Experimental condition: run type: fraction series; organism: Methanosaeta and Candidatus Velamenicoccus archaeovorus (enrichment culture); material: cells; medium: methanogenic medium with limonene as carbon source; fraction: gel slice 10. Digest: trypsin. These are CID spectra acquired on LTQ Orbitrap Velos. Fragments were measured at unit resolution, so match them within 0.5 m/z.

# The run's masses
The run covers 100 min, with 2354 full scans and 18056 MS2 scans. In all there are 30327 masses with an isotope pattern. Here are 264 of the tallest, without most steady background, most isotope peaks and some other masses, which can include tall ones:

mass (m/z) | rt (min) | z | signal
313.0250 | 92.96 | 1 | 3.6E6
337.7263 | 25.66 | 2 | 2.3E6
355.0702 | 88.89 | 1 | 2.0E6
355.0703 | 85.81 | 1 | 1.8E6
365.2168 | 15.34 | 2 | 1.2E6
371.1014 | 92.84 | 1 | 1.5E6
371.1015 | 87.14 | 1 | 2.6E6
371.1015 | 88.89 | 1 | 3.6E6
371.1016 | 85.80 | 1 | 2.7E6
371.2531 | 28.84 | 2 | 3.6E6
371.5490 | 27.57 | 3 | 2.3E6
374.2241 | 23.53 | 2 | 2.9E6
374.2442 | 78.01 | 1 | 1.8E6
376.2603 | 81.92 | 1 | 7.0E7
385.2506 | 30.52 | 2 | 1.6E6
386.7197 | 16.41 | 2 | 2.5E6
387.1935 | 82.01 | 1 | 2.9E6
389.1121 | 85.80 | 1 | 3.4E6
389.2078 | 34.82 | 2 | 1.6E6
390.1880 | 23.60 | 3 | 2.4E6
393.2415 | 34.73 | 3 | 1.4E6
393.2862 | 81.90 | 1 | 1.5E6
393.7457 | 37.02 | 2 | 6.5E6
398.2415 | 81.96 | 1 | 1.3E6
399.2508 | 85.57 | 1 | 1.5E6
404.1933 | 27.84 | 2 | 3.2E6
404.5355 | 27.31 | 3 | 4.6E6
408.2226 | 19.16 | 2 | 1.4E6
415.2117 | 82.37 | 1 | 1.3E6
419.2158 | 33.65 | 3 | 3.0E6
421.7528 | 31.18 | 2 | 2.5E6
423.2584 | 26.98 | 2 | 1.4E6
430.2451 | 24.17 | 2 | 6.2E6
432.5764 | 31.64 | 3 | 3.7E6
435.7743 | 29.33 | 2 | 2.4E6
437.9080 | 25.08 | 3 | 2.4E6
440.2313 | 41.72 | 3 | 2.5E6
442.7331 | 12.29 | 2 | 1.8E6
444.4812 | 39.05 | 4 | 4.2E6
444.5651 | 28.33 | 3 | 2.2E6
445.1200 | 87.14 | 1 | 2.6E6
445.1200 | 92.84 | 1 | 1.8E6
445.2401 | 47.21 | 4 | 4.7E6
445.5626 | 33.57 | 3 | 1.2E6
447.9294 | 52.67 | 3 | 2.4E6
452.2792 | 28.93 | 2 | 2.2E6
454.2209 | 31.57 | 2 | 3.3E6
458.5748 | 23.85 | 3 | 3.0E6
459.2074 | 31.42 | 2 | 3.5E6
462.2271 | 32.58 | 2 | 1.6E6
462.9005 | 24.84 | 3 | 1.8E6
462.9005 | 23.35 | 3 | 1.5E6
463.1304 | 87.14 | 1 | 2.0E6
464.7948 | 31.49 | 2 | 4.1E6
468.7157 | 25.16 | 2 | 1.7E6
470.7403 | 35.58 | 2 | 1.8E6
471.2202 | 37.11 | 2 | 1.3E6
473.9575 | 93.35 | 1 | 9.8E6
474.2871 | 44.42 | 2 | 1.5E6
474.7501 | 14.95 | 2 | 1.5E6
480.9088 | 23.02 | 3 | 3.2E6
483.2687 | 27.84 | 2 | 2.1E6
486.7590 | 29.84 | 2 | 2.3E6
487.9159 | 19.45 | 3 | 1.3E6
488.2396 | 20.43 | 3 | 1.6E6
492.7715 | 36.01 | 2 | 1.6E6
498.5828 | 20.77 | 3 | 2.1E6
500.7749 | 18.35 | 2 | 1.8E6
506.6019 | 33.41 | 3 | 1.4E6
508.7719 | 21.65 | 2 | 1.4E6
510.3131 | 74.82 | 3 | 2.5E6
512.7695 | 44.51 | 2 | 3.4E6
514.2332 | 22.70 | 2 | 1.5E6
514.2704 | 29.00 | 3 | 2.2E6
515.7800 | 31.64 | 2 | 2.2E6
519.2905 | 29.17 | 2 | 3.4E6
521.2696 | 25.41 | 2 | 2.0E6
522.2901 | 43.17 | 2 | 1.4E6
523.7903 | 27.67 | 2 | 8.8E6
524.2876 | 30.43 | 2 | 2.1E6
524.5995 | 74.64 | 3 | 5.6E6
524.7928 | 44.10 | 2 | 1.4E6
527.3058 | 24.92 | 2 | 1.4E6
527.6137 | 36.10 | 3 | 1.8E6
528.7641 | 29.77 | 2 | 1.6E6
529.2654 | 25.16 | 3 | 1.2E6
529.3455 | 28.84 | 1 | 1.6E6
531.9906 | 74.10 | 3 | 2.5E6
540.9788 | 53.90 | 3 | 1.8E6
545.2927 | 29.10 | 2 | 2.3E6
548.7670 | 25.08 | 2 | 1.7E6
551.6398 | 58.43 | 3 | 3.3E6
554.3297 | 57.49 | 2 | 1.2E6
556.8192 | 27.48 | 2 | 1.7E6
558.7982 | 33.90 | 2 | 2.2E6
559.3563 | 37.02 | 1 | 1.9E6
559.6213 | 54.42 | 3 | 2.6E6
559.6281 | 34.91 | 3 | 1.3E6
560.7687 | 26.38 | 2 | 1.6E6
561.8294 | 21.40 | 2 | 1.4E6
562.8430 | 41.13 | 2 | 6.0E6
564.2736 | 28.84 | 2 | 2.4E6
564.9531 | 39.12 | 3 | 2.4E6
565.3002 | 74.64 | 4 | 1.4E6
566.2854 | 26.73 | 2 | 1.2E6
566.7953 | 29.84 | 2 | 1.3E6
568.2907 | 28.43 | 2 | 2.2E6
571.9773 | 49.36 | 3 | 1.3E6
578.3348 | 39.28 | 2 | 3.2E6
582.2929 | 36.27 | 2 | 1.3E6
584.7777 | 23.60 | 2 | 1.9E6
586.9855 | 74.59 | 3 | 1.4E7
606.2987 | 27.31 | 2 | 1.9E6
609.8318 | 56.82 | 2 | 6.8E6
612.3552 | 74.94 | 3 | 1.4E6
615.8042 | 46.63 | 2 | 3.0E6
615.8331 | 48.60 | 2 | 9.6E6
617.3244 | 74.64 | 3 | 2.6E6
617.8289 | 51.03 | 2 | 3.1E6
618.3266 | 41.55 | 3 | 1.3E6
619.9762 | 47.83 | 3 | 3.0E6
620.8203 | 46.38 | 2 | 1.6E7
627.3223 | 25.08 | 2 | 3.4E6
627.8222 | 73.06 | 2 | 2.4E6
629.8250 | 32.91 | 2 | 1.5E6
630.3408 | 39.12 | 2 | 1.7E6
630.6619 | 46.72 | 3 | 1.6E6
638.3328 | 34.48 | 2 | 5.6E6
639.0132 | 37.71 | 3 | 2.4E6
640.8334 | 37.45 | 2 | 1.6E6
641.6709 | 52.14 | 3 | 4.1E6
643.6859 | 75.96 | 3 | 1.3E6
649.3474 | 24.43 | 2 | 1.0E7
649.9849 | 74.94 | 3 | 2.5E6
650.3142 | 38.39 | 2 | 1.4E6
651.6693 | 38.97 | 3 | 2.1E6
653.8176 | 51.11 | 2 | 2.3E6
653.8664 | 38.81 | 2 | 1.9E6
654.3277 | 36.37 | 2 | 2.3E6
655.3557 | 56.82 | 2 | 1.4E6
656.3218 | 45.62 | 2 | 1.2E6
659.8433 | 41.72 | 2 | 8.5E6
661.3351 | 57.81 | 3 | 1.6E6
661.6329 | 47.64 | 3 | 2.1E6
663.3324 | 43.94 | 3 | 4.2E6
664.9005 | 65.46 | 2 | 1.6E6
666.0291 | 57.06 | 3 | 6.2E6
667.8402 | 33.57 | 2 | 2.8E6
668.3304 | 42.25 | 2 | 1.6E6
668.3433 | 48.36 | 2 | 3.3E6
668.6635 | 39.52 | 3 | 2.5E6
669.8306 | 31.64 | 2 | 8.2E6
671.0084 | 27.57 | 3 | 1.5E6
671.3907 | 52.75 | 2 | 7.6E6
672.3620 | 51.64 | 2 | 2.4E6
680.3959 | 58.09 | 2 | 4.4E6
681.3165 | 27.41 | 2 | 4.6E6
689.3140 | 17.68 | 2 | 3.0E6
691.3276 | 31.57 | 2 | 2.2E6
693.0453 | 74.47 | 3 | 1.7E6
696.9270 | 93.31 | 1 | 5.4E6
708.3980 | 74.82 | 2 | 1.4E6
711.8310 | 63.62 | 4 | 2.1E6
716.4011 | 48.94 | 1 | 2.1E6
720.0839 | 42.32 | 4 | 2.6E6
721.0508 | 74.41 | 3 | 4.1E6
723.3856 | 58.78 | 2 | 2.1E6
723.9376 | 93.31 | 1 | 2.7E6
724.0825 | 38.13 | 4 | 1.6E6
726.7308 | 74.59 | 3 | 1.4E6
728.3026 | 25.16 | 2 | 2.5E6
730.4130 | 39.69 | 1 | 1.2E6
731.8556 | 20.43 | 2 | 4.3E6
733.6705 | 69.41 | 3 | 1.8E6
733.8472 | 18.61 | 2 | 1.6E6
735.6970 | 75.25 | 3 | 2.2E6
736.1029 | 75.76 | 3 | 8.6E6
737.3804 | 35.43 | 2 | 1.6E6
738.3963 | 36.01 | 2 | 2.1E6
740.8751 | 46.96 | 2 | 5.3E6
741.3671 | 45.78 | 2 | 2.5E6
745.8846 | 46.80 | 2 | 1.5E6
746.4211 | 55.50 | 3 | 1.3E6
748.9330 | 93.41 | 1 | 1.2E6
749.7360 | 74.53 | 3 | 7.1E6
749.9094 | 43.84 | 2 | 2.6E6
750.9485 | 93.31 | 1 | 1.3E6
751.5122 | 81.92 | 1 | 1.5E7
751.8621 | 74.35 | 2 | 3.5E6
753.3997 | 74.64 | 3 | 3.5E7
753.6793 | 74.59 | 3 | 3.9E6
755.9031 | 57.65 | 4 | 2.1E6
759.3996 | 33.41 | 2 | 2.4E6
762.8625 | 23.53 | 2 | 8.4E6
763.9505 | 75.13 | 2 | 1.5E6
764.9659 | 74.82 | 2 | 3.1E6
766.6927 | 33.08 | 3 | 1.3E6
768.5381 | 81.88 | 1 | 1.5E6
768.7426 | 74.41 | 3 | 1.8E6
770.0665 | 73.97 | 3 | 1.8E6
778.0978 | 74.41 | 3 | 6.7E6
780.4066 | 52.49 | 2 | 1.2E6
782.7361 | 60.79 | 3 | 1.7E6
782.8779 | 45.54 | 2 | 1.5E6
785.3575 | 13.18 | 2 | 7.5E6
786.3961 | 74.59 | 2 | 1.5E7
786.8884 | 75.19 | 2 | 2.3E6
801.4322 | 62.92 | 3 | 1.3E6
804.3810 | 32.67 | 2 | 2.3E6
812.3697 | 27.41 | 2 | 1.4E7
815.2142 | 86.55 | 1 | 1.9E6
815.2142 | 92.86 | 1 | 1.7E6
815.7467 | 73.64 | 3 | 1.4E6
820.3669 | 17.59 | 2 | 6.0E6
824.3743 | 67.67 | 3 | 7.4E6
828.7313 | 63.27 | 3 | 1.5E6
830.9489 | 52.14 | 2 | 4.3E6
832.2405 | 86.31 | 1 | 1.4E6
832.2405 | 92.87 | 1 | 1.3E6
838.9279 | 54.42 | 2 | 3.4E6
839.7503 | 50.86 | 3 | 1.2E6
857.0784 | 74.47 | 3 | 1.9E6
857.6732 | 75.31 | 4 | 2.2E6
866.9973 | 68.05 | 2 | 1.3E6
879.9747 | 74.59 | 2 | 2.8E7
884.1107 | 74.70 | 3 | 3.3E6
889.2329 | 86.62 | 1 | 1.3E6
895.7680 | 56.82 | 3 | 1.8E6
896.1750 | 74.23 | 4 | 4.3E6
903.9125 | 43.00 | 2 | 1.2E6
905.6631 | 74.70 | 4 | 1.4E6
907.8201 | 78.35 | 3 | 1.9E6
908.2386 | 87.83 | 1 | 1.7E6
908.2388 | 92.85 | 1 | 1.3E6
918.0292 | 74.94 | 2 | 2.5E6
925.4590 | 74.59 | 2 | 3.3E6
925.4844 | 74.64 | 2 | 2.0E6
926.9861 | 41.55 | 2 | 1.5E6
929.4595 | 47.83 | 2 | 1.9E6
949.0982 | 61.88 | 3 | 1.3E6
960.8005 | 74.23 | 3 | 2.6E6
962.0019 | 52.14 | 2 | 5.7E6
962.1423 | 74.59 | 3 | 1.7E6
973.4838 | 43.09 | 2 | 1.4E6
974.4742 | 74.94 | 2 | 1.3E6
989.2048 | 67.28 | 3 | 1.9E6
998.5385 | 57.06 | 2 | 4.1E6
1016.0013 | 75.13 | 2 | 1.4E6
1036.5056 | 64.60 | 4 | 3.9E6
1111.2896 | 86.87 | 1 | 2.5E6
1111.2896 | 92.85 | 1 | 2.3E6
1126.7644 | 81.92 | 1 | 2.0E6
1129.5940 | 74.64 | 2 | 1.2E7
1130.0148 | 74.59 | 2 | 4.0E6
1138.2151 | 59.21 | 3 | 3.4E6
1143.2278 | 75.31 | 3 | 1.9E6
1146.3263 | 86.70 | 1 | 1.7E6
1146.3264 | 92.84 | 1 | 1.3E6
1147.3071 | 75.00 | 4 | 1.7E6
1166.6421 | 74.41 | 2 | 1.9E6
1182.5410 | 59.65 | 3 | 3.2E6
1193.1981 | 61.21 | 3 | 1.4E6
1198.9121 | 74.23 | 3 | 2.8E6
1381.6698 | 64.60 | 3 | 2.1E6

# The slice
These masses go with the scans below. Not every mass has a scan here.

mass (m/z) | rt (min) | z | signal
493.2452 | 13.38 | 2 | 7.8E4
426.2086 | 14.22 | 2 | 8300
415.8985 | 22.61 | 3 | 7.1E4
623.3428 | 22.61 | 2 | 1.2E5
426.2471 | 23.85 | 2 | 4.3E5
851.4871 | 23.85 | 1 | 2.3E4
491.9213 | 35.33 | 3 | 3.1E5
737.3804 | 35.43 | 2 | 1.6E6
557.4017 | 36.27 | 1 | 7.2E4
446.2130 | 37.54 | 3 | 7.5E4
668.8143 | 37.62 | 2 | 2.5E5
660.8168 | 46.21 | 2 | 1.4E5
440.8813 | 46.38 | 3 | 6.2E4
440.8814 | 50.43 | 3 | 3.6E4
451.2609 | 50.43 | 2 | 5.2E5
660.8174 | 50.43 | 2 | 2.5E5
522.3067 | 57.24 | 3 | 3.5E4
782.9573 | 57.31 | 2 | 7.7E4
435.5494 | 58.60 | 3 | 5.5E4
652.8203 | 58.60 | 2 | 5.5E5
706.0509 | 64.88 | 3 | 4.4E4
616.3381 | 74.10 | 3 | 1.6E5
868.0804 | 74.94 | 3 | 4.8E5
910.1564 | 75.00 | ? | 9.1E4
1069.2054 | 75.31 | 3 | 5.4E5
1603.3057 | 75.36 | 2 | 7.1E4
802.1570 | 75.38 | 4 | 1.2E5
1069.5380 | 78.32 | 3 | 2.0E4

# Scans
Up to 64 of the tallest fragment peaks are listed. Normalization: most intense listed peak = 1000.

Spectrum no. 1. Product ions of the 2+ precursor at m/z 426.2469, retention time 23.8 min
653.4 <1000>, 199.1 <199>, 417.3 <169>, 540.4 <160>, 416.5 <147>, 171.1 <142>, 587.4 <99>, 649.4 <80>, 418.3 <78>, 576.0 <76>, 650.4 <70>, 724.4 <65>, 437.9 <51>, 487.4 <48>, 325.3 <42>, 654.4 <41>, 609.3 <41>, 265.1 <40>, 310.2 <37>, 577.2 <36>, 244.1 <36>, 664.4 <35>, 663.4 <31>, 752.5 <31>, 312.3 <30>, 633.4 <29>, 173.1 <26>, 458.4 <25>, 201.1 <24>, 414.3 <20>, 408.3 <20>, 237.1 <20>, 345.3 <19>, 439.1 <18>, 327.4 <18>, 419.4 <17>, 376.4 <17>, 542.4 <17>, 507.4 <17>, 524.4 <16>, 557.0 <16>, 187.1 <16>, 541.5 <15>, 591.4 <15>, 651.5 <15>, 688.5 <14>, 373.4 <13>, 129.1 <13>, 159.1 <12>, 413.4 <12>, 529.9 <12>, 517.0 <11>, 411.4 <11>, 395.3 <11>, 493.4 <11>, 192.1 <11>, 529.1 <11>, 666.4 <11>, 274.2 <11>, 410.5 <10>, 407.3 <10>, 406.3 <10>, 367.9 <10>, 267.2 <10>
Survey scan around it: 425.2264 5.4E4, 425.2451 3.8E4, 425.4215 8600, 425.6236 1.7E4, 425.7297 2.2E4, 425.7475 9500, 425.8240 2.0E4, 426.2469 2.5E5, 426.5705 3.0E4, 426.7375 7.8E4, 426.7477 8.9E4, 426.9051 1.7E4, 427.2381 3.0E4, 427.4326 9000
Hits:
1) VVITEYK	85%
2) something unlisted	15%
Identified fragments:
mz,ion
653.4,y5
199.1,b2
417.3,precursor-H2O++
540.4,y4
171.1,a2
654.4,y5 13C
310.2,y2
752.5,y6
312.3,b3
541.5,y4 13C

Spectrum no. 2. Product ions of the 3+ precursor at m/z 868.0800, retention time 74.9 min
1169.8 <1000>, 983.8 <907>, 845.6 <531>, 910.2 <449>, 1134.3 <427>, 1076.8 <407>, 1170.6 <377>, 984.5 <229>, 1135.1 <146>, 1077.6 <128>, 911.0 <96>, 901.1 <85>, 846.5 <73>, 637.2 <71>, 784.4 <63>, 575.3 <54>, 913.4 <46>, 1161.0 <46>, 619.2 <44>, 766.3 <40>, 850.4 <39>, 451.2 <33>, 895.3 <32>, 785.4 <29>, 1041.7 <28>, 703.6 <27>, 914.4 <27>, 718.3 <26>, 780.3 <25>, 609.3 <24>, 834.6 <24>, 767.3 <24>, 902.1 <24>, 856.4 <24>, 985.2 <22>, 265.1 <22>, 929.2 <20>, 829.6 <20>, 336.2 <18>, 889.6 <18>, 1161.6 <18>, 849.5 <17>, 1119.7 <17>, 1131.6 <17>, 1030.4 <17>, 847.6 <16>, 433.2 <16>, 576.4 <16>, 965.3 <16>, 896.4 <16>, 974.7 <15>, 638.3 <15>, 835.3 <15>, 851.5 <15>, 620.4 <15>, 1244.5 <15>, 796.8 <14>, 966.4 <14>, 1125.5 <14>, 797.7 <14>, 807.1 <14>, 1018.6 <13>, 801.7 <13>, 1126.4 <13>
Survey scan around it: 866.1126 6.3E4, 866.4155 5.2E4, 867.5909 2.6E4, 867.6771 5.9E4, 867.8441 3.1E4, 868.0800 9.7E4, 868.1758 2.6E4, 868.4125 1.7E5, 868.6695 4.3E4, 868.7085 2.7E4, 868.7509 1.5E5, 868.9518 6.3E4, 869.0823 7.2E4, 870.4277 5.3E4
Hits:
1) TYADWFEPWSSTLEWKPPYAK	99%
Identified fragments:
mz,ion
1169.8,y19++
983.8,y16++
845.6,y14++
910.2,y15++
1134.3,y18++
1076.8,y17++
901.1,y15-H2O++
637.2,b5
784.4,b6
575.3,y5
913.4,b7
619.2,b5-H2O
766.3,b6-H2O
451.2,b4
895.3,b7-H2O
785.4,b6 13C
914.4,b7 13C
609.3,a5
767.3,b6-H2O 13C
265.1,b2
576.4,y5 13C
896.4,b7-H2O 13C
638.3,b5 13C

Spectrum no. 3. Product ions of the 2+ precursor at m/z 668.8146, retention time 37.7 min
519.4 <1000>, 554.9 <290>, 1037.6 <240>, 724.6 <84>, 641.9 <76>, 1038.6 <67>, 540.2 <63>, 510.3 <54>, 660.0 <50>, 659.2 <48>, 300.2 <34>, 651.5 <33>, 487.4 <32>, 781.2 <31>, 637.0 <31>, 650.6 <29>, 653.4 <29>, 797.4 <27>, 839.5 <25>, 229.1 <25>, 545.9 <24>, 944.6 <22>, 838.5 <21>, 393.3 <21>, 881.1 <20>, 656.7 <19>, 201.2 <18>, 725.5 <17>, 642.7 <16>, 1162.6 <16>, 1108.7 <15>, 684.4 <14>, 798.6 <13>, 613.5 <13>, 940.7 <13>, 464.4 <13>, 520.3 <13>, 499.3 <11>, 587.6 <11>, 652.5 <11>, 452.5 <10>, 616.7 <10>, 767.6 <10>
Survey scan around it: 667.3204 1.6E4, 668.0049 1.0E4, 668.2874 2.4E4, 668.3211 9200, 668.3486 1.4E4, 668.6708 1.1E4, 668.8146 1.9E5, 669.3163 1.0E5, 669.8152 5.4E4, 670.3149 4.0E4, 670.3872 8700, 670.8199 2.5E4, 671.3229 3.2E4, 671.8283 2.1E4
Hits:
1) DLAPTDAIM(+15.99)AM(+15.99)R	99%
Identified fragments:
mz,ion
519.4,y9++
554.9,y10++
1037.6,y9
724.6,y6
1038.6,y9 13C
540.2,y4
510.3,y9-H2O++
660.0,precursor-H2O++
300.2,b3
653.4,y5
797.4,b8
839.5,y7
229.1,b2
545.9,y10-H2O++
944.6,b9
393.3,y3
725.5,y6 13C
1162.6,b11
684.4,b7
798.6,b8 13C

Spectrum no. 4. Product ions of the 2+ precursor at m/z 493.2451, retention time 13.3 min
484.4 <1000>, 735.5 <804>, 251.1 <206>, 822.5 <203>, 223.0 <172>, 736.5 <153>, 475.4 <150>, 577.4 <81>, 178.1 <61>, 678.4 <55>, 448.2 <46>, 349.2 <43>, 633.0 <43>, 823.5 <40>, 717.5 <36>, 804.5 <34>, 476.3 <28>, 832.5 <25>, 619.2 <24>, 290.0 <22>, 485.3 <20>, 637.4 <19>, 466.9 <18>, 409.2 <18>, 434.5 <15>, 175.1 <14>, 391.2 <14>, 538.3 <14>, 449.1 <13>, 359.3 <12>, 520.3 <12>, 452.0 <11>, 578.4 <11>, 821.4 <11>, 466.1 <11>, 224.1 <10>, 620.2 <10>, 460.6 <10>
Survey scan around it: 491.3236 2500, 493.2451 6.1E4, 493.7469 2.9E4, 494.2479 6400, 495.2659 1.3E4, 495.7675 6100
Hits:
1) YSGTEVTTK	99%
Identified fragments:
mz,ion
484.4,precursor-H2O++
735.5,y7
251.1,b2
822.5,y8
223.0,a2
736.5,y7 13C
577.4,y5
678.4,y6
448.2,y4
349.2,y3
823.5,y8 13C
717.5,y7-H2O
804.5,y8-H2O
619.2,b6-H2O
290.0,b3-H2O
409.2,b4
538.3,b5
449.1,y4 13C
578.4,y5 13C
620.2,b6-H2O 13C

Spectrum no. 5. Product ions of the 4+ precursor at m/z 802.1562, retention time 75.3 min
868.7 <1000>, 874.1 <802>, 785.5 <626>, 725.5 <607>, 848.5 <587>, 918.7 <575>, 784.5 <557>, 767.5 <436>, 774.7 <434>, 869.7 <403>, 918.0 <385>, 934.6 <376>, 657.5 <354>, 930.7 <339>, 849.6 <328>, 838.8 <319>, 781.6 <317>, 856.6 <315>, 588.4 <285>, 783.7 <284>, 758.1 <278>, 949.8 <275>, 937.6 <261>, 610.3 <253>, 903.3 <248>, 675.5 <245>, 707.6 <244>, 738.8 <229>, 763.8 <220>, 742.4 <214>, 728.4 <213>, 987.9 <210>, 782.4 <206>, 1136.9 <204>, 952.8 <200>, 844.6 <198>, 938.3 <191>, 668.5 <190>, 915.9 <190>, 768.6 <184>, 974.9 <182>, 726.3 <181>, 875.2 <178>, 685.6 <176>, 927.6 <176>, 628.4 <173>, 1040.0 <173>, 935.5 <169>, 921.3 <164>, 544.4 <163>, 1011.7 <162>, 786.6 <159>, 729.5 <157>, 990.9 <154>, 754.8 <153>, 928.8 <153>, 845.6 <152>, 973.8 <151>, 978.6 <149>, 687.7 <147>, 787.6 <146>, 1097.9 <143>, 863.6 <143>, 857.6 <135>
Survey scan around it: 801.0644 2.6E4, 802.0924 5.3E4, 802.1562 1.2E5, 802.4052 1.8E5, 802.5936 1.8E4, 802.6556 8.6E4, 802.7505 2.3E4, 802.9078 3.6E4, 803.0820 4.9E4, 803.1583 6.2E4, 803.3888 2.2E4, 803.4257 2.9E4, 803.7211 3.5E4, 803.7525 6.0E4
Hits:
1) DEAFLSSLAPNYGGNLDIIGGVVVESGDGALR	60%
2) something unlisted	40%
Identified fragments:
mz,ion
874.1,b17-H2O++
934.6,b9
930.7,b18-H2O++
588.4,y6
949.8,y20++
903.3,y9
675.5,y7
1136.9,y23++
935.5,b9 13C
921.3,y19++
863.6,b8

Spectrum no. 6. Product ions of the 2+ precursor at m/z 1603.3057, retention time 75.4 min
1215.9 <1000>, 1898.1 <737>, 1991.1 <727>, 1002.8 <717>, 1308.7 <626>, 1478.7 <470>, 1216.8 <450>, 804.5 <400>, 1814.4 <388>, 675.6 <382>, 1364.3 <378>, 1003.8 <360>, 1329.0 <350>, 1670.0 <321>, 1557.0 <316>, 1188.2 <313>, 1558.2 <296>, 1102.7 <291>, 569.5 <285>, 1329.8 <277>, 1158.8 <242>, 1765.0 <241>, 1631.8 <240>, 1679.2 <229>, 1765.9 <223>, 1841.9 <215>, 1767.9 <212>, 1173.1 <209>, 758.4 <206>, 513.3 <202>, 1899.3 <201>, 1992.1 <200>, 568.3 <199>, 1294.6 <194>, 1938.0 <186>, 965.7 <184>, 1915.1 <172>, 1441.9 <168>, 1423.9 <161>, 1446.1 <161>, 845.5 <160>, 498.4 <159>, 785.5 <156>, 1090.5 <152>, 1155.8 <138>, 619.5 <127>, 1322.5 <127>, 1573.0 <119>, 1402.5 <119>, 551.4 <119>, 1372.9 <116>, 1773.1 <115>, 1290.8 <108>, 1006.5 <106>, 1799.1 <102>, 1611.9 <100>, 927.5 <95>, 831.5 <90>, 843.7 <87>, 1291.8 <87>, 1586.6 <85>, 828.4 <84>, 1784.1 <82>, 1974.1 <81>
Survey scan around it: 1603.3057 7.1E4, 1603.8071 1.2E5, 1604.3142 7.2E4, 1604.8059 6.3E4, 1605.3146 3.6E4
Hits:
1) DEAFLSSLAPNYGGNLDIIGGVVVESGDGALR	90%
Identified fragments:
mz,ion
1215.9,y13
1898.1,y20
1991.1,b19
1002.8,y10
1308.7,b12
1216.8,y13 13C
804.5,y8
675.6,y7
1003.8,y10 13C
1329.0,y14
1670.0,y17
1557.0,y16
1558.2,y16 13C
1329.8,y14 13C
1158.8,y12
1765.0,b17
1765.9,b17 13C
1899.3,y20 13C
1992.1,b19 13C
1441.9,y15
1423.9,y15-H2O
1446.1,y29++
845.5,b8-H2O
1290.8,b12-H2O
1784.1,y18
1974.1,b19-NH3

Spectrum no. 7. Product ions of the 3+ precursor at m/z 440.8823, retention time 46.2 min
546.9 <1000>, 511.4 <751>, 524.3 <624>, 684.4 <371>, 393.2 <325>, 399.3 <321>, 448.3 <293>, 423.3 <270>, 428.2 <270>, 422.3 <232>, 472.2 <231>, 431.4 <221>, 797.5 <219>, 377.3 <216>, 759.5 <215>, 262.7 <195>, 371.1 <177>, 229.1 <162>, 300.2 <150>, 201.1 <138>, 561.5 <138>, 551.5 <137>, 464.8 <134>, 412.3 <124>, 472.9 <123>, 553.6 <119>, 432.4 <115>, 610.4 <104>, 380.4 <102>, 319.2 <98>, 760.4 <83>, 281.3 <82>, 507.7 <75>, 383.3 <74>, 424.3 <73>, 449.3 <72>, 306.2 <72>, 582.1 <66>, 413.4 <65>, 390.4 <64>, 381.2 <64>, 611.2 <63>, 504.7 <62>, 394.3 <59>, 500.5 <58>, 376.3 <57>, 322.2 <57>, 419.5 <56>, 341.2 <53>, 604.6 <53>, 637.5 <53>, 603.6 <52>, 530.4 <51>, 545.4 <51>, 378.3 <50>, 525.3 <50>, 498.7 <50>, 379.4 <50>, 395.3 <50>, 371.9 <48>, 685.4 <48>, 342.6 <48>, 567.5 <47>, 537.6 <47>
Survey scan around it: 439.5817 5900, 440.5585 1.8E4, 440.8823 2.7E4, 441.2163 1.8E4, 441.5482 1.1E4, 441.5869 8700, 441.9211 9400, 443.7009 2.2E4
Compared with scan 3, this peptide measures about 15.99 Da lighter. Recurring here: scan 3's b3, b7, b8 and y3. Shifted by that mass, divided by the ion's charge: that scan's y4 to 524.3, y9++ to 511.4, y10++ to 546.9.
Hits:
1) DLAPTDAIMAM(+15.99)R	70%
2) DLAPTDAIM(+15.99)AMR	30%
The fragments leave the site open.
Identified fragments under the best match:
mz,ion
546.9,y10++
511.4,y9++
524.3,y4
684.4,b7
393.2,y3
399.3,b8++
797.5,b8
262.7,y4++
300.2,b3
201.1,a2
464.8,b9++
412.3,y7++
319.2,y5++
394.3,y3 13C
322.2,y2
525.3,y4 13C
685.4,b7 13C

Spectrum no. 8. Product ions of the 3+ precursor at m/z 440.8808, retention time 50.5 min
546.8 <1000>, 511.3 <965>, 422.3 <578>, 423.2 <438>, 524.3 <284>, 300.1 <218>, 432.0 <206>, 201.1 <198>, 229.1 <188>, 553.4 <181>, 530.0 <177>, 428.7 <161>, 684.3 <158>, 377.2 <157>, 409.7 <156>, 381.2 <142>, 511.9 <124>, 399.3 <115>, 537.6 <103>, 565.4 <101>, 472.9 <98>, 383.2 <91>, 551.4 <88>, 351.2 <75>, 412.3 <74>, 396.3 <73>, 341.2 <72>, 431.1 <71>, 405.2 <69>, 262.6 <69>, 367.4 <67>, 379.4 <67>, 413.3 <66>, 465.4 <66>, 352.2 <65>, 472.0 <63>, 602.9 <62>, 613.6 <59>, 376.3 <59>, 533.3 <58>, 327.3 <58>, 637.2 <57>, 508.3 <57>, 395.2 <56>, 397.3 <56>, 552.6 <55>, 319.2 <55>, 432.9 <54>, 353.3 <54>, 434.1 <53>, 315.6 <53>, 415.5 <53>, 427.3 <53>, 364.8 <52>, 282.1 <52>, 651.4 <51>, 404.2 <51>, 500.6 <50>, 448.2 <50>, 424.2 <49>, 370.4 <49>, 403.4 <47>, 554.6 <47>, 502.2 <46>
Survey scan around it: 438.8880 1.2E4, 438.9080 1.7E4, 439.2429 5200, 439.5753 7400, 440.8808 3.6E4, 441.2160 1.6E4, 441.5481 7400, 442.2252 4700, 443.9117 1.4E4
Compared with scan 3, this peptide measures about 15.99 Da lighter. Shared peaks include that scan's b2, b3 and b7. Moved by the same mass, divided by the ion's charge: scan 3's y3 to 377.2, y4 to 524.3, y9++ to 511.3, y10++ to 546.8.
Hits:
1) DLAPTDAIM(+15.99)AMR	98%
Identified fragments:
mz,ion
546.8,y10++
511.3,y9++
524.3,y4
300.1,b3
201.1,a2
229.1,b2
684.3,b7
377.2,y3
399.3,b8++
472.9,b9++
282.1,b3-H2O

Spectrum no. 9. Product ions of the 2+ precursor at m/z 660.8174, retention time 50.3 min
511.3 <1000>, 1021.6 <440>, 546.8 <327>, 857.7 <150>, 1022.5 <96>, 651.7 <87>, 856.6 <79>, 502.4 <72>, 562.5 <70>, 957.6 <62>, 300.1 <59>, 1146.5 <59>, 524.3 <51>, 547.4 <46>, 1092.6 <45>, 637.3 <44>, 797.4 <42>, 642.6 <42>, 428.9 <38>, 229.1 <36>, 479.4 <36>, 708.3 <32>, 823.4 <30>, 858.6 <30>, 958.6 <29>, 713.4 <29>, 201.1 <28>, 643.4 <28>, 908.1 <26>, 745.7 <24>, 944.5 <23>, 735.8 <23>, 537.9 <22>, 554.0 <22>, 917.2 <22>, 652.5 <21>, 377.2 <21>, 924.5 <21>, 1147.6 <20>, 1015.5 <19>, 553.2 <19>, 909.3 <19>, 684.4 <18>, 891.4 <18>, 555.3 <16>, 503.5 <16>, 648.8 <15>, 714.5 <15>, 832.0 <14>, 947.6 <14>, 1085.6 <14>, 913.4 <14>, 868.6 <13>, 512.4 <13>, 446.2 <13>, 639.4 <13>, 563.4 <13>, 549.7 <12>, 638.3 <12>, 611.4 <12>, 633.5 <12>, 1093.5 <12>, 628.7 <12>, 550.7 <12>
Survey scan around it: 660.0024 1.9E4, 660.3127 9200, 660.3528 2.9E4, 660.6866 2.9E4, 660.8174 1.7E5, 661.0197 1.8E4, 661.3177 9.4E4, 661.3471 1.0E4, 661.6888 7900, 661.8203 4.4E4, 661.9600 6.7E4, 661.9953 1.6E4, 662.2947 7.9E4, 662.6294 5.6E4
The same neutral mass as scan 8, in a different charge state and at about the same time. Recurring here: that scan's b2, b3, b7, y3, y4, y9++ and y10++.
Hits:
1) DLAPTDAIM(+15.99)AMR	99%
Identified fragments:
mz,ion
511.3,y9++
1021.6,y9
546.8,y10++
1022.5,y9 13C
651.7,precursor-H2O++
300.1,b3
1146.5,b11
524.3,y4
1092.6,y10
637.3,y5
797.4,b8
229.1,b2
708.3,y6
823.4,y7
201.1,a2
944.5,b9
377.2,y3
924.5,y8
1147.6,b11 13C
1015.5,b10
684.4,b7
638.3,y5 13C
1093.5,y10 13C

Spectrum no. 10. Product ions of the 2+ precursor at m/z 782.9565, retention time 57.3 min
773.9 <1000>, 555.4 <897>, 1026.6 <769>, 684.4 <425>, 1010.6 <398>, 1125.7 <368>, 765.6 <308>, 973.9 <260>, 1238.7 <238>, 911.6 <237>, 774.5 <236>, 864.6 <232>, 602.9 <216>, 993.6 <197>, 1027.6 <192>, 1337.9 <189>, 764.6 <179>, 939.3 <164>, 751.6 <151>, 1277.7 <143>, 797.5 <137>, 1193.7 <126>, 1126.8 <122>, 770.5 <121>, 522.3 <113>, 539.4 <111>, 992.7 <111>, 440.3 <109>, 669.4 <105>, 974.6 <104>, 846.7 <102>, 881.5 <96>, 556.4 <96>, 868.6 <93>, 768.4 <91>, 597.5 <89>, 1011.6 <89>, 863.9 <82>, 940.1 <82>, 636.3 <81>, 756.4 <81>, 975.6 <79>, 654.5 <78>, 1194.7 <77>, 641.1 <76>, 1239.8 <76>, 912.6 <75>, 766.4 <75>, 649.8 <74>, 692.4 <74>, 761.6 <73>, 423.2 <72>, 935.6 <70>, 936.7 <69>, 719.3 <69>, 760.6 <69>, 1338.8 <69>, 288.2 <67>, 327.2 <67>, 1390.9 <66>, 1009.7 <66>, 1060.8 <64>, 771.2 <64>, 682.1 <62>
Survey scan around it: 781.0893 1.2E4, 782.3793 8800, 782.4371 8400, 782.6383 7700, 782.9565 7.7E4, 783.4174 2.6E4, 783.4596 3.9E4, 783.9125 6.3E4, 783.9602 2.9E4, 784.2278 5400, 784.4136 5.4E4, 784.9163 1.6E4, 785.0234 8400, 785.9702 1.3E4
Hits:
1) QVVLVDNLEPAVIR	99%
Identified fragments:
mz,ion
773.9,precursor-H2O++
555.4,y5
1026.6,y9
684.4,y6
1010.6,b9
1125.7,y10
1238.7,y11
911.6,y8
864.6,b8-NH3
993.6,b9-NH3
1027.6,y9 13C
1337.9,y12
1277.7,b12
797.5,y7
1126.8,y10 13C
522.3,b5-NH3
539.4,b5
992.7,b9-H2O
440.3,b4
669.4,y12++
881.5,b8
556.4,y5 13C
768.4,b7
1011.6,b9 13C
636.3,b6-H2O
654.5,b6
1239.8,y11 13C
912.6,y8 13C
423.2,b4-NH3
1338.8,y12 13C
288.2,y2
327.2,b3
1390.9,b13
1009.7,y9-NH3

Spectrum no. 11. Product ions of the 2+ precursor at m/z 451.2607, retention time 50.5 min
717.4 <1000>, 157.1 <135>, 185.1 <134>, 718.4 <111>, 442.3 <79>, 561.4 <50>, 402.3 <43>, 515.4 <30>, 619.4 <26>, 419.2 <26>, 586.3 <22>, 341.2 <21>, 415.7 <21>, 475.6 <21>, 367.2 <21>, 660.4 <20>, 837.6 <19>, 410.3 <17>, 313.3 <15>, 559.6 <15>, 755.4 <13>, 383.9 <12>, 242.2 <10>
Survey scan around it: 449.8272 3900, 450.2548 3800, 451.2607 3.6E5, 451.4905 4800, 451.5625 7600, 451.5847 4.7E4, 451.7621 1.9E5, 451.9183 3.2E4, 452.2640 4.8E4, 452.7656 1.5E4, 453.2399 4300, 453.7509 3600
Hits:
1) AIGVDLWK	99%
Identified fragments:
mz,ion
717.4,y6
157.1,a2
185.1,b2
718.4,y6 13C
442.3,precursor-H2O++
561.4,y4
341.2,b4
415.7,y7++
660.4,y5
755.4,b7
242.2,b3

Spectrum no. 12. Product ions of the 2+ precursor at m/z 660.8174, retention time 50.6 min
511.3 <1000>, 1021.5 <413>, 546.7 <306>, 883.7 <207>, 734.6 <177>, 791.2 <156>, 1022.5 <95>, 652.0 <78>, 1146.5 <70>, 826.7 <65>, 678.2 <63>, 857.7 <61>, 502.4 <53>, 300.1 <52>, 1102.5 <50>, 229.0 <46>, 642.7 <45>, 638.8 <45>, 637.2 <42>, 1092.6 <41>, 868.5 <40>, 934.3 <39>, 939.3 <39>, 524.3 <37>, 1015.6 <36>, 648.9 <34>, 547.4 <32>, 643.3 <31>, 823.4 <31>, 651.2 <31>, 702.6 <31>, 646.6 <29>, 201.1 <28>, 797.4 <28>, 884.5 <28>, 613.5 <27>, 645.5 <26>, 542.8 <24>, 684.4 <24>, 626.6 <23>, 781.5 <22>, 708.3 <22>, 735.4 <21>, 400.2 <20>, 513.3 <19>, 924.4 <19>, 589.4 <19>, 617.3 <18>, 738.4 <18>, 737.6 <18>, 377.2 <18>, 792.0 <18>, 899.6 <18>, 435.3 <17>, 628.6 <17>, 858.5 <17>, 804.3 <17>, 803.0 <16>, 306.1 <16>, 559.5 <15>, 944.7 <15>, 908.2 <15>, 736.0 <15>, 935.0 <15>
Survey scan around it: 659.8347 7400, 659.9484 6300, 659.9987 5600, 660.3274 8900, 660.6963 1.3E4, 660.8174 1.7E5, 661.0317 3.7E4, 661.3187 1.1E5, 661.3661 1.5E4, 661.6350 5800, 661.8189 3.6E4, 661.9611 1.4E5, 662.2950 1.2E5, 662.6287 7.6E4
Same precursor as scan 9 and at about the same time. The peaks in common include that scan's y4, y5, y6, y7, y9, y9++, y10 and y10++.
Hits:
1) DLAPTDAIM(+15.99)AMR	99%
Identified fragments:
mz,ion
511.3,y9++
1021.5,y9
546.7,y10++
1022.5,y9 13C
652.0,precursor-H2O++
1146.5,b11
300.1,b3
229.0,b2
637.2,y5
1092.6,y10
524.3,y4
1015.6,b10
823.4,y7
201.1,a2
797.4,b8
684.4,b7
708.3,y6

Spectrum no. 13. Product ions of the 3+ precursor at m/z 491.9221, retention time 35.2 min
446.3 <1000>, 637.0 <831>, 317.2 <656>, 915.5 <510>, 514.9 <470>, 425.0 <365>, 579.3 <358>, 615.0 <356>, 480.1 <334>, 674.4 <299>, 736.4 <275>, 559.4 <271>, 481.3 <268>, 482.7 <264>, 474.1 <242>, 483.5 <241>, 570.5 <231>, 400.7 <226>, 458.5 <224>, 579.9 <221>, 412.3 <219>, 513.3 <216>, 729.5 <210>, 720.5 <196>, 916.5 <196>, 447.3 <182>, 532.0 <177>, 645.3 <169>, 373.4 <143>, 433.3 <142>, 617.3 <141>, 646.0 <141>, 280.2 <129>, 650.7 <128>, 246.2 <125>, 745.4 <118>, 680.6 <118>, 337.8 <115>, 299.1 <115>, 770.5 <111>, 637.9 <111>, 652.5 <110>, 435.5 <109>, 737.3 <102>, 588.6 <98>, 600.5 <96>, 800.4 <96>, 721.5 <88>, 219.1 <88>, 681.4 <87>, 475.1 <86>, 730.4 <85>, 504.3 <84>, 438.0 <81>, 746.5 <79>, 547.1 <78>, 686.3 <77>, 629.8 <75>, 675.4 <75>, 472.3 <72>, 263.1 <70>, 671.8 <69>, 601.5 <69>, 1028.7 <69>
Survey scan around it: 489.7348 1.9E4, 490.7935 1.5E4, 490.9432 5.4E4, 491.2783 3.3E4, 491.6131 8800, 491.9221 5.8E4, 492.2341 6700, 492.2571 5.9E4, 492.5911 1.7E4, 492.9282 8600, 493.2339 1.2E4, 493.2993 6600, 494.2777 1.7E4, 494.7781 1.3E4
Hits:
1) VAQITSEADLEAAR	99%
Identified fragments:
mz,ion
446.3,y4
317.2,y3
915.5,b9
514.9,b10++
579.3,b11++
615.0,b12++
674.4,y6
559.4,y5
570.5,b11-H2O++
400.7,b8++
458.5,b9++
412.3,b4
513.3,b5
729.5,b7
916.5,b9 13C
447.3,y4 13C
532.0,y10++
373.4,y7++
280.2,y5++
650.7,b13++
246.2,y2
745.4,y7
337.8,y6++
299.1,b3 or y3-H2O
652.5,y12++
588.6,y11++
600.5,b6
800.4,b8
730.4,b7 13C
438.0,y8++
675.4,y6 13C
472.3,y9-H2O++
1028.7,b10

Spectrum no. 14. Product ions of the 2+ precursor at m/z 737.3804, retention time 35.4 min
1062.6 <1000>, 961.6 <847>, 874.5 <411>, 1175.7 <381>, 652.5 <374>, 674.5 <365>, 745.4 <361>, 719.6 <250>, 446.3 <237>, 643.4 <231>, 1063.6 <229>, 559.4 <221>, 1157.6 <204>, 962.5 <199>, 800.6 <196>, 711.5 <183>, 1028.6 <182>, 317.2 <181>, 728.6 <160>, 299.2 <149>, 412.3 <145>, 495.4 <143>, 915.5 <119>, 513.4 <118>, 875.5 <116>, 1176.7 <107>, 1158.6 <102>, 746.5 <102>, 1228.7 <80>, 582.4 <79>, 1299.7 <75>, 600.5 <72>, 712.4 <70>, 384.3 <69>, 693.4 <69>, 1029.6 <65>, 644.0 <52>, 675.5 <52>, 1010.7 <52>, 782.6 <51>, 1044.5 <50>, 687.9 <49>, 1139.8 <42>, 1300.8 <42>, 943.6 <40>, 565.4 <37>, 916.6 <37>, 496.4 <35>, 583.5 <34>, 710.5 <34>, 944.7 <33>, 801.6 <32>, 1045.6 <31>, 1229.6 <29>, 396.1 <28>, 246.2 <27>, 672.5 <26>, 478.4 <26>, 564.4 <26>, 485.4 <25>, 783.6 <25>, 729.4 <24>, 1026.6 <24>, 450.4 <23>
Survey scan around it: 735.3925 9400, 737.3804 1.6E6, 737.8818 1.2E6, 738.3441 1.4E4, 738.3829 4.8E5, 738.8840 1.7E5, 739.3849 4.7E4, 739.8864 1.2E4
The same neutral mass as scan 13, in a different charge state and at about the same time. Recurring here: that scan's b10, y2, y3, y4, y5, y6, y7 and y12++.
Hits:
1) VAQITSEADLEAAR	99%
Identified fragments:
mz,ion
1062.6,y10
961.6,y9
874.5,y8
1175.7,y11
652.5,y12++
674.5,y6
745.4,y7
446.3,y4
643.4,y12-H2O++
1063.6,y10 13C
559.4,y5
1157.6,b11
962.5,y9 13C
711.5,b7-H2O
1028.6,b10
317.2,y3
728.6,precursor-H2O++
299.2,b3
412.3,b4
495.4,b5-H2O
915.5,b9
513.4,b5
875.5,y8 13C
1176.7,y11 13C
746.5,y7 13C
1228.7,b12
582.4,b6-H2O
1299.7,b13
600.5,b6
384.3,a4
1029.6,b10 13C
675.5,y6 13C
1010.7,b10-H2O
1044.5,y10-H2O
687.9,y13++
1300.8,b13 13C
943.6,y9-H2O
916.6,b9 13C
1229.6,b12 13C
246.2,y2
485.4,a5

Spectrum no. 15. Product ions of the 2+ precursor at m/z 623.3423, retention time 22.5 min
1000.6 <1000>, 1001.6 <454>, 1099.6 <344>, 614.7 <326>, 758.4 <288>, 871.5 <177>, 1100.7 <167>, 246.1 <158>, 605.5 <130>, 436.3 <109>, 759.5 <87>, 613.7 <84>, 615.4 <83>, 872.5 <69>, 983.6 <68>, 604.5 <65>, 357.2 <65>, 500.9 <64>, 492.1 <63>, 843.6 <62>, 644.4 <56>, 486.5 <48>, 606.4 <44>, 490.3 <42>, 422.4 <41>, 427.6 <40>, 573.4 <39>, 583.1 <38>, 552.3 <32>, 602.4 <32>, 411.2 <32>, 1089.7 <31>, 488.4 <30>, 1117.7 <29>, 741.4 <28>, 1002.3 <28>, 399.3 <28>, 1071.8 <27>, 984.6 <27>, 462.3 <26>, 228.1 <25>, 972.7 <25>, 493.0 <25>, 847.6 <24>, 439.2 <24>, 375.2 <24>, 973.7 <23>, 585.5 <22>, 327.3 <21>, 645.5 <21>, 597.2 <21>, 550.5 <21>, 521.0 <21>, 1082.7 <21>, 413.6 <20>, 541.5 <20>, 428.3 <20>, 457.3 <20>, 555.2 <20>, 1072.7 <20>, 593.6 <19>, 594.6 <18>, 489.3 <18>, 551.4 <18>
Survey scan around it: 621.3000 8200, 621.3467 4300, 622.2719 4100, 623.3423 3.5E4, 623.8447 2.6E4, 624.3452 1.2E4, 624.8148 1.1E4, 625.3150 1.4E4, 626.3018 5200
Hits:
1) REISSANLEVK	99%
Identified fragments:
mz,ion
1000.6,b9
1001.6,b9 13C
1099.6,b10
614.7,precursor-H2O++
758.4,b7
871.5,b8
1100.7,b10 13C
246.1,y2
436.3,b8++
759.5,b7 13C
872.5,b8 13C
983.6,b9-NH3
644.4,b6
486.5,b4
573.4,b5
602.4,y5
1089.7,y10
488.4,y4
741.4,b7-NH3
399.3,b3
984.6,b9-NH3 13C
847.6,y8
375.2,y3
585.5,y5-NH3
645.5,b6 13C

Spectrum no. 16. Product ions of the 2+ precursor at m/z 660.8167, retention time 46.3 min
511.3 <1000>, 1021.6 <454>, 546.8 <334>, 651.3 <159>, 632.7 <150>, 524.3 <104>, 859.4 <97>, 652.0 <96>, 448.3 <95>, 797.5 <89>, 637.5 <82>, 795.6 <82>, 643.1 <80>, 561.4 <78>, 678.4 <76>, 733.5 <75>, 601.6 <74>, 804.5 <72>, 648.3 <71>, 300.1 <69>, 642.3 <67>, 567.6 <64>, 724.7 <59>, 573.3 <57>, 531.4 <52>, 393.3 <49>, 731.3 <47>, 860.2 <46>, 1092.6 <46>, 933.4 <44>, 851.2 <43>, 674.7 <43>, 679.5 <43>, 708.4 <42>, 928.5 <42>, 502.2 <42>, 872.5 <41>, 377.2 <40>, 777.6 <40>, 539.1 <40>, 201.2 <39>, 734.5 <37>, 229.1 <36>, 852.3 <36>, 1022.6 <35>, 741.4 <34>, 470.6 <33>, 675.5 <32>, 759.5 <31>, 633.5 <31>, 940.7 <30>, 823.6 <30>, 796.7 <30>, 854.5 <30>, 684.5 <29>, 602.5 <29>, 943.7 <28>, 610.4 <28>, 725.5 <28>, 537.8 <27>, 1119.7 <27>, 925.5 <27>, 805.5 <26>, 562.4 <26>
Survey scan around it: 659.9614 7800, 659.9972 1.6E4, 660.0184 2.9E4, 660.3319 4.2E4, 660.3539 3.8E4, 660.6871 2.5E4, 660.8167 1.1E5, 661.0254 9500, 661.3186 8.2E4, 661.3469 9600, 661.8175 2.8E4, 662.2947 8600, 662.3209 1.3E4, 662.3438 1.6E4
Same precursor as scan 9, but 4 min earlier. A modification may sit on another residue here, which would move the fragments between the two sites. Shared peaks include that scan's b8, y4, y5, y6, y9, y9++, y10 and y10++.
Hits:
1) DLAPTDAIMAM(+15.99)R	75%
2) DLAPTDAIM(+15.99)AMR	25%
The fragments leave the site open.
Identified fragments under the best match:
mz,ion
511.3,y9++
1021.6,y9
546.8,y10++
524.3,y4
652.0,precursor-H2O++
797.5,b8
637.5,y5
300.1,b3
393.3,y3
1092.6,y10
708.4,y6
928.5,b9
201.2,a2
229.1,b2
1022.6,y9 13C
684.5,b7

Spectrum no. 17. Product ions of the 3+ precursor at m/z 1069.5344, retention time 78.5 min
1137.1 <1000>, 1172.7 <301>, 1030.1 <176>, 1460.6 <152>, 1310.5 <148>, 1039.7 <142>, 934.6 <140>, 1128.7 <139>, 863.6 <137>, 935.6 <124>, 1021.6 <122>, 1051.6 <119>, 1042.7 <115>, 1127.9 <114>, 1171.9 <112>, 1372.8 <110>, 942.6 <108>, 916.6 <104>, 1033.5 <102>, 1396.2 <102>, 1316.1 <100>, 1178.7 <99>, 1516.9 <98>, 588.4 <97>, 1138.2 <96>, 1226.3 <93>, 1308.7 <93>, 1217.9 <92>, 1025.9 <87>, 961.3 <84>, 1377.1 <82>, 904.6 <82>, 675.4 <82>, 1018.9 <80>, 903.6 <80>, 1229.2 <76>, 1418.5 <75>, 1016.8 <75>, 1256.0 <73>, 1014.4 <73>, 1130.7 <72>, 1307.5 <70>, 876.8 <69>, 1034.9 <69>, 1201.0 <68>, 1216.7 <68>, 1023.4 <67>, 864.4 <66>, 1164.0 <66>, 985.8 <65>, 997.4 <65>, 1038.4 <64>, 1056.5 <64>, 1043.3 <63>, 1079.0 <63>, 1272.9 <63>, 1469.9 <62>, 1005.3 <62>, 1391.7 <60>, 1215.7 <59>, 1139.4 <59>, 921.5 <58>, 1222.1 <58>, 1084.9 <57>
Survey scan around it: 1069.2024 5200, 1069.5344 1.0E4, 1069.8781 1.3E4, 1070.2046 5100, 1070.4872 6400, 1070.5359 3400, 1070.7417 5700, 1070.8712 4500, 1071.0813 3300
Compared with scan 6, this peptide measures about 0.98 Da heavier. Recurring here: scan 6's b12, y7 and y13.
Hits:
1) DEAFLSSLAPNYGGN(+0.98)LDIIGGVVVESGDGALR	65%
2) DEAFLSSLAPN(+0.98)YGGNLDIIGGVVVESGDGALR	5%
3) something unlisted	30%
The fragments leave the site open.
Identified fragments under the best match:
mz,ion
1137.1,y23++
1172.7,y24++
1460.6,b30++
1310.5,b26++
934.6,b9
863.6,b8
1372.8,y28++
916.6,b9-H2O
1396.2,b28++
1316.1,y27++
1516.9,b31++
588.4,y6
1308.7,b12
675.4,y7
903.6,y9
1229.2,y25++
864.4,b8 13C
1272.9,y26++
1215.7,y13
921.5,y19++

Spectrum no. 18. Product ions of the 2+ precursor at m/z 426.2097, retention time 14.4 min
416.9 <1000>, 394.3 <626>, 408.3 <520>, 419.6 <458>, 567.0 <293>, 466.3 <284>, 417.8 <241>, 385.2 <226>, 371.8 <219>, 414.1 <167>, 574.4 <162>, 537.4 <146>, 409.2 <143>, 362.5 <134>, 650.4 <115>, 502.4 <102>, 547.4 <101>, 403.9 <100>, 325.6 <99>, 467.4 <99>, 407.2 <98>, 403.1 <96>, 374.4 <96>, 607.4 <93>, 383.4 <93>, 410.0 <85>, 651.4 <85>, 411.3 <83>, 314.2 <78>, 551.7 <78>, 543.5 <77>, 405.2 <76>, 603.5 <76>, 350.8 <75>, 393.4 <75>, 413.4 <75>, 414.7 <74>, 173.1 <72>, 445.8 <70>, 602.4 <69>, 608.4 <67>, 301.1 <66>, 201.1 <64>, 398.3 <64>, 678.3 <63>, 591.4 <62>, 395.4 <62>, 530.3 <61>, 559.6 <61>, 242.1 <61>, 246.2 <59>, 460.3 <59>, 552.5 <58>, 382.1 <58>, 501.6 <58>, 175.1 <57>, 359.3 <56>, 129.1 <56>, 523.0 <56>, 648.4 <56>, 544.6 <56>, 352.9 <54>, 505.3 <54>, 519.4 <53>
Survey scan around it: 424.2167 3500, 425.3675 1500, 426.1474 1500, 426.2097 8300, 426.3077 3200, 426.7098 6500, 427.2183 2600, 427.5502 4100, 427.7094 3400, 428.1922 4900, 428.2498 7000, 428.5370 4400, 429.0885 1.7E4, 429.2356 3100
Hits: unidentified

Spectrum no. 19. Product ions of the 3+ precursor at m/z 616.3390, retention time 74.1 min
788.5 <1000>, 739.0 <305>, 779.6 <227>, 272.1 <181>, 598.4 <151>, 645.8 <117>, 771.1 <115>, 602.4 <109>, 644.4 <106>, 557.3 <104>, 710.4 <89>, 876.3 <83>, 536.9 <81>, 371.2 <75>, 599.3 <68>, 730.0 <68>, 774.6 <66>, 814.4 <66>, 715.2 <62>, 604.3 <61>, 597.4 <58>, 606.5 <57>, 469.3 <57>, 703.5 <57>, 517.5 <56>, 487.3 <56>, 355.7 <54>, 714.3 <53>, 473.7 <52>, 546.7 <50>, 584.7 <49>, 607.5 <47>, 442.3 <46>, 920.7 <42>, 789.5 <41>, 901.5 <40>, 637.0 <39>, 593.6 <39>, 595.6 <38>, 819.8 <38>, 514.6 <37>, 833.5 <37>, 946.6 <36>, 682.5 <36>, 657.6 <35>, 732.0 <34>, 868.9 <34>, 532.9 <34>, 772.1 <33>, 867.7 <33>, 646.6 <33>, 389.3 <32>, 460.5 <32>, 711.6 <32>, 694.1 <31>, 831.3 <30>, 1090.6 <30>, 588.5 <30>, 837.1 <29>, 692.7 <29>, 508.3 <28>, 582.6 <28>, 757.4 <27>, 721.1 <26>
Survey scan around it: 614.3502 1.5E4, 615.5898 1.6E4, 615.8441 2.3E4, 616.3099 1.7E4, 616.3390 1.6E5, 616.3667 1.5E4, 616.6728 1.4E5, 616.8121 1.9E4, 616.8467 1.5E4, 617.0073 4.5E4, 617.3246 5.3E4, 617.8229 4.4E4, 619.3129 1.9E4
Hits:
1) RVSFTELLSGLSDAVPR	99%
Identified fragments:
mz,ion
788.5,b15++
739.0,b14++
779.6,b15-H2O++
272.1,y2
645.8,b12++
602.4,b11++
644.4,y6
557.3,y5
536.9,b10-H2O++
371.2,y3
814.4,y8
473.7,b8++
442.3,y4
901.5,y9
833.5,b7
946.6,b8
1090.6,b10
757.4,y7

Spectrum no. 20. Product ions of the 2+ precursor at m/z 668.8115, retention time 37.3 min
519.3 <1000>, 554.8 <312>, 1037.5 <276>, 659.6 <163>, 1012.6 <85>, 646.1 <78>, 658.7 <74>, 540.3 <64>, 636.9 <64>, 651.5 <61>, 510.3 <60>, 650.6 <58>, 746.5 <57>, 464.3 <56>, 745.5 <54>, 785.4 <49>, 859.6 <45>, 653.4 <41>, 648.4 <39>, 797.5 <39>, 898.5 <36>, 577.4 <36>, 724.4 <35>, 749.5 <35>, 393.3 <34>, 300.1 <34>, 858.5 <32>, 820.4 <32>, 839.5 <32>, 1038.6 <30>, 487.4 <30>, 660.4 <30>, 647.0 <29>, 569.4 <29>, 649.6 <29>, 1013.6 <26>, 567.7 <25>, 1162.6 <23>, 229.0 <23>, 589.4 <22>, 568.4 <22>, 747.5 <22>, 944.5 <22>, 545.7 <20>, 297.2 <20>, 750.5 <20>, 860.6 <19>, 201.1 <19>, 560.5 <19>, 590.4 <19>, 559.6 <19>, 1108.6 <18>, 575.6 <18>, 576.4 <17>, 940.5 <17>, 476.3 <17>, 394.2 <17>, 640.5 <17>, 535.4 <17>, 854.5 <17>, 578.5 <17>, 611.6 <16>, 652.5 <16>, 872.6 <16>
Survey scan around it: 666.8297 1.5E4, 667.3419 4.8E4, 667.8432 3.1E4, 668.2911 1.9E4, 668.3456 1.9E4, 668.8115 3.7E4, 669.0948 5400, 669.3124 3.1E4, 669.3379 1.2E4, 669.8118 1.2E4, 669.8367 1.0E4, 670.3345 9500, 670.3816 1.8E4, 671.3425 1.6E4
Same precursor as scan 3 and at about the same time. Shared peaks include scan 3's y3, y4, y5, y6, y7, y9, y9++ and y10++.
Hits:
1) DLAPTDAIM(+15.99)AM(+15.99)R	90%
Identified fragments:
mz,ion
519.3,y9++
554.8,y10++
1037.5,y9
659.6,precursor-H2O++
540.3,y4
653.4,y5
797.5,b8
724.4,y6
393.3,y3
300.1,b3
839.5,y7
1038.6,y9 13C
1162.6,b11
944.5,b9

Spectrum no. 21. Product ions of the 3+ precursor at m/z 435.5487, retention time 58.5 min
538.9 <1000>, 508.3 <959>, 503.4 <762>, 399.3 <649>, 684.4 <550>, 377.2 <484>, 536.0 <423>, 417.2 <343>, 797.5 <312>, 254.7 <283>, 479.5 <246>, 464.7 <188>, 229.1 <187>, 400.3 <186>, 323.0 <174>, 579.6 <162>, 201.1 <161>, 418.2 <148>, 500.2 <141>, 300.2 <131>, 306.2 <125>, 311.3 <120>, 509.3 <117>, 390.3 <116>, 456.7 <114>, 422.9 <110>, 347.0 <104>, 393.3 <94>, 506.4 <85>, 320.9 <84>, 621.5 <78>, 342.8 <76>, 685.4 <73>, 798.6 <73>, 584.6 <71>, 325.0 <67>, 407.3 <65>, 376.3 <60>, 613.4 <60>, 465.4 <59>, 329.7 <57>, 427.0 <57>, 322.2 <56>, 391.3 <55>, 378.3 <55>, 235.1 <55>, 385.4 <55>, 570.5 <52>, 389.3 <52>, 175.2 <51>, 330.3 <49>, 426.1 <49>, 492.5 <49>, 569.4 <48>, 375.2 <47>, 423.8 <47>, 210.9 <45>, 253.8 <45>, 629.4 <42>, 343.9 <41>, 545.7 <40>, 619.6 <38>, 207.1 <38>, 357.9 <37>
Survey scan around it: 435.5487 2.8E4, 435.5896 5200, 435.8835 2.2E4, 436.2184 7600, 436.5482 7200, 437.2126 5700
Against scan 9, the neutral mass is about 16.00 Da lighter. Shared peaks include scan 9's b2, b3, b7, b8 and y3. Shifted by that mass, divided by the ion's charge: that scan's y4 to 508.3, y5 to 621.5, y9++ to 503.4, y10++ to 538.9.
Hits:
1) DLAPTDAIMAMR	99%
Identified fragments:
mz,ion
538.9,y10++
508.3,y4
503.4,y9++
399.3,b8++
684.4,b7
377.2,y3
797.5,b8
254.7,y4++
464.7,b9++
229.1,b2
201.1,a2
500.2,b10++
300.2,b3
306.2,y2
311.3,y5++
509.3,y4 13C
390.3,b8-H2O++
347.0,y6++
621.5,y5
342.8,b7++
685.4,b7 13C
798.6,b8 13C
613.4,b6
378.3,y3 13C
175.2,y1

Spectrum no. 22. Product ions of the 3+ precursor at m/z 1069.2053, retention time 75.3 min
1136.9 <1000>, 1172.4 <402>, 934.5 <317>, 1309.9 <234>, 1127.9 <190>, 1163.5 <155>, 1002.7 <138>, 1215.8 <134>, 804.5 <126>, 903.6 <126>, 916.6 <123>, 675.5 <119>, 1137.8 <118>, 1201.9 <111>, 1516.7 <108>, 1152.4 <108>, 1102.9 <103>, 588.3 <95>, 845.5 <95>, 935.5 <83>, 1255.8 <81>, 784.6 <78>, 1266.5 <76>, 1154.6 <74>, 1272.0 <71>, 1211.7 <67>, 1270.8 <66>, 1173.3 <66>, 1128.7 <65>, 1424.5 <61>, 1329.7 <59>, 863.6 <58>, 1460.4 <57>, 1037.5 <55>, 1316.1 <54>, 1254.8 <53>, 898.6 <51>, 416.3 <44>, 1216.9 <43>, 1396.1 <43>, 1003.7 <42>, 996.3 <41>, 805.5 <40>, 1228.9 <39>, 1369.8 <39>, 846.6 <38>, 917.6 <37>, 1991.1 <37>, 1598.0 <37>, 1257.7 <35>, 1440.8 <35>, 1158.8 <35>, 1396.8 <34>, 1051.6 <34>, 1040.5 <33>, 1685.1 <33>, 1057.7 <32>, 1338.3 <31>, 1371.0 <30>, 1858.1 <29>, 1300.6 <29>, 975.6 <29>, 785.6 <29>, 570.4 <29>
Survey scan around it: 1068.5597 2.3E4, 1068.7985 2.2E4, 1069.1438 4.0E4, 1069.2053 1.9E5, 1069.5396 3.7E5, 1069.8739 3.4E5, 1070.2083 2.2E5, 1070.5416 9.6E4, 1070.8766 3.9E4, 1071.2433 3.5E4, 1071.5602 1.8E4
Same neutral mass as scan 6, at another charge and at about the same time. Recurring here: scan 6's b19, y7, y8, y10, y12 and y13.
Hits:
1) DEAFLSSLAPNYGGNLDIIGGVVVESGDGALR	90%
Identified fragments:
mz,ion
1136.9,y23++
1172.4,y24++
934.5,b9
1309.9,b26++
1127.9,y23-H2O++
1163.5,y24-H2O++
1002.7,y10
1215.8,y13
804.5,y8
903.6,y9
916.6,b9-H2O
675.5,y7
1201.9,b24++
1516.7,b31++
1152.4,b23++
1102.9,b22++
588.3,y6
845.5,b8-H2O
935.5,b9 13C
1266.5,b25++
1424.5,b29++
863.6,b8
416.3,y4
1216.9,y13 13C
1003.7,y10 13C
996.3,b19++
805.5,y8 13C
1228.9,y25++
846.6,b8-H2O 13C
917.6,b9-H2O 13C
1991.1,b19
1158.8,y12
1338.3,b27++
570.4,y6-H2O

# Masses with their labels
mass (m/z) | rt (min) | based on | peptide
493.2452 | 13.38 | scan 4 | YSGTEVTTK
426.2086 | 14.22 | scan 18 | unlabelled
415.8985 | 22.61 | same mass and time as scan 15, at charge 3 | REISSANLEVK
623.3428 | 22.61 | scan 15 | REISSANLEVK
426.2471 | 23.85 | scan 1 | VVITEYK
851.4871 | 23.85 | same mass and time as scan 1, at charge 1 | VVITEYK
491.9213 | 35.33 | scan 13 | VAQITSEADLEAAR
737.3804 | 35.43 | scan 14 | VAQITSEADLEAAR
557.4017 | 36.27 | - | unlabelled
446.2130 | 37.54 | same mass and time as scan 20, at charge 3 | DLAPTDAIM(+15.99)AM(+15.99)R
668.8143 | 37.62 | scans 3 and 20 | DLAPTDAIM(+15.99)AM(+15.99)R
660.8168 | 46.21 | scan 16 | DLAPTDAIMAM(+15.99)R (site uncertain)
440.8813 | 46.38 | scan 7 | DLAPTDAIMAM(+15.99)R (site uncertain)
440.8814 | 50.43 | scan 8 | DLAPTDAIM(+15.99)AMR
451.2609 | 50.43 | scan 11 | AIGVDLWK
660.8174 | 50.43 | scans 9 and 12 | DLAPTDAIM(+15.99)AMR
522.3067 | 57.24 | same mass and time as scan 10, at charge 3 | QVVLVDNLEPAVIR
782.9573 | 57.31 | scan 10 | QVVLVDNLEPAVIR
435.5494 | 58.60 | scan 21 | DLAPTDAIMAMR
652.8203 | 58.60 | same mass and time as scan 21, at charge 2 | DLAPTDAIMAMR
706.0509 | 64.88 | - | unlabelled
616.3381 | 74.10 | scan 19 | RVSFTELLSGLSDAVPR
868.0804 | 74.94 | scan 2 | TYADWFEPWSSTLEWKPPYAK
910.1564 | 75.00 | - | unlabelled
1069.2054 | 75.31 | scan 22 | DEAFLSSLAPNYGGNLDIIGGVVVESGDGALR
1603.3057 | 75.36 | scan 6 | DEAFLSSLAPNYGGNLDIIGGVVVESGDGALR
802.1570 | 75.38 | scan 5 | DEAFLSSLAPNYGGNLDIIGGVVVESGDGALR (uncertain)
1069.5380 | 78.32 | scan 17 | DEAFLSSLAPNYGGN(+0.98)LDIIGGVVVESGDGALR (uncertain)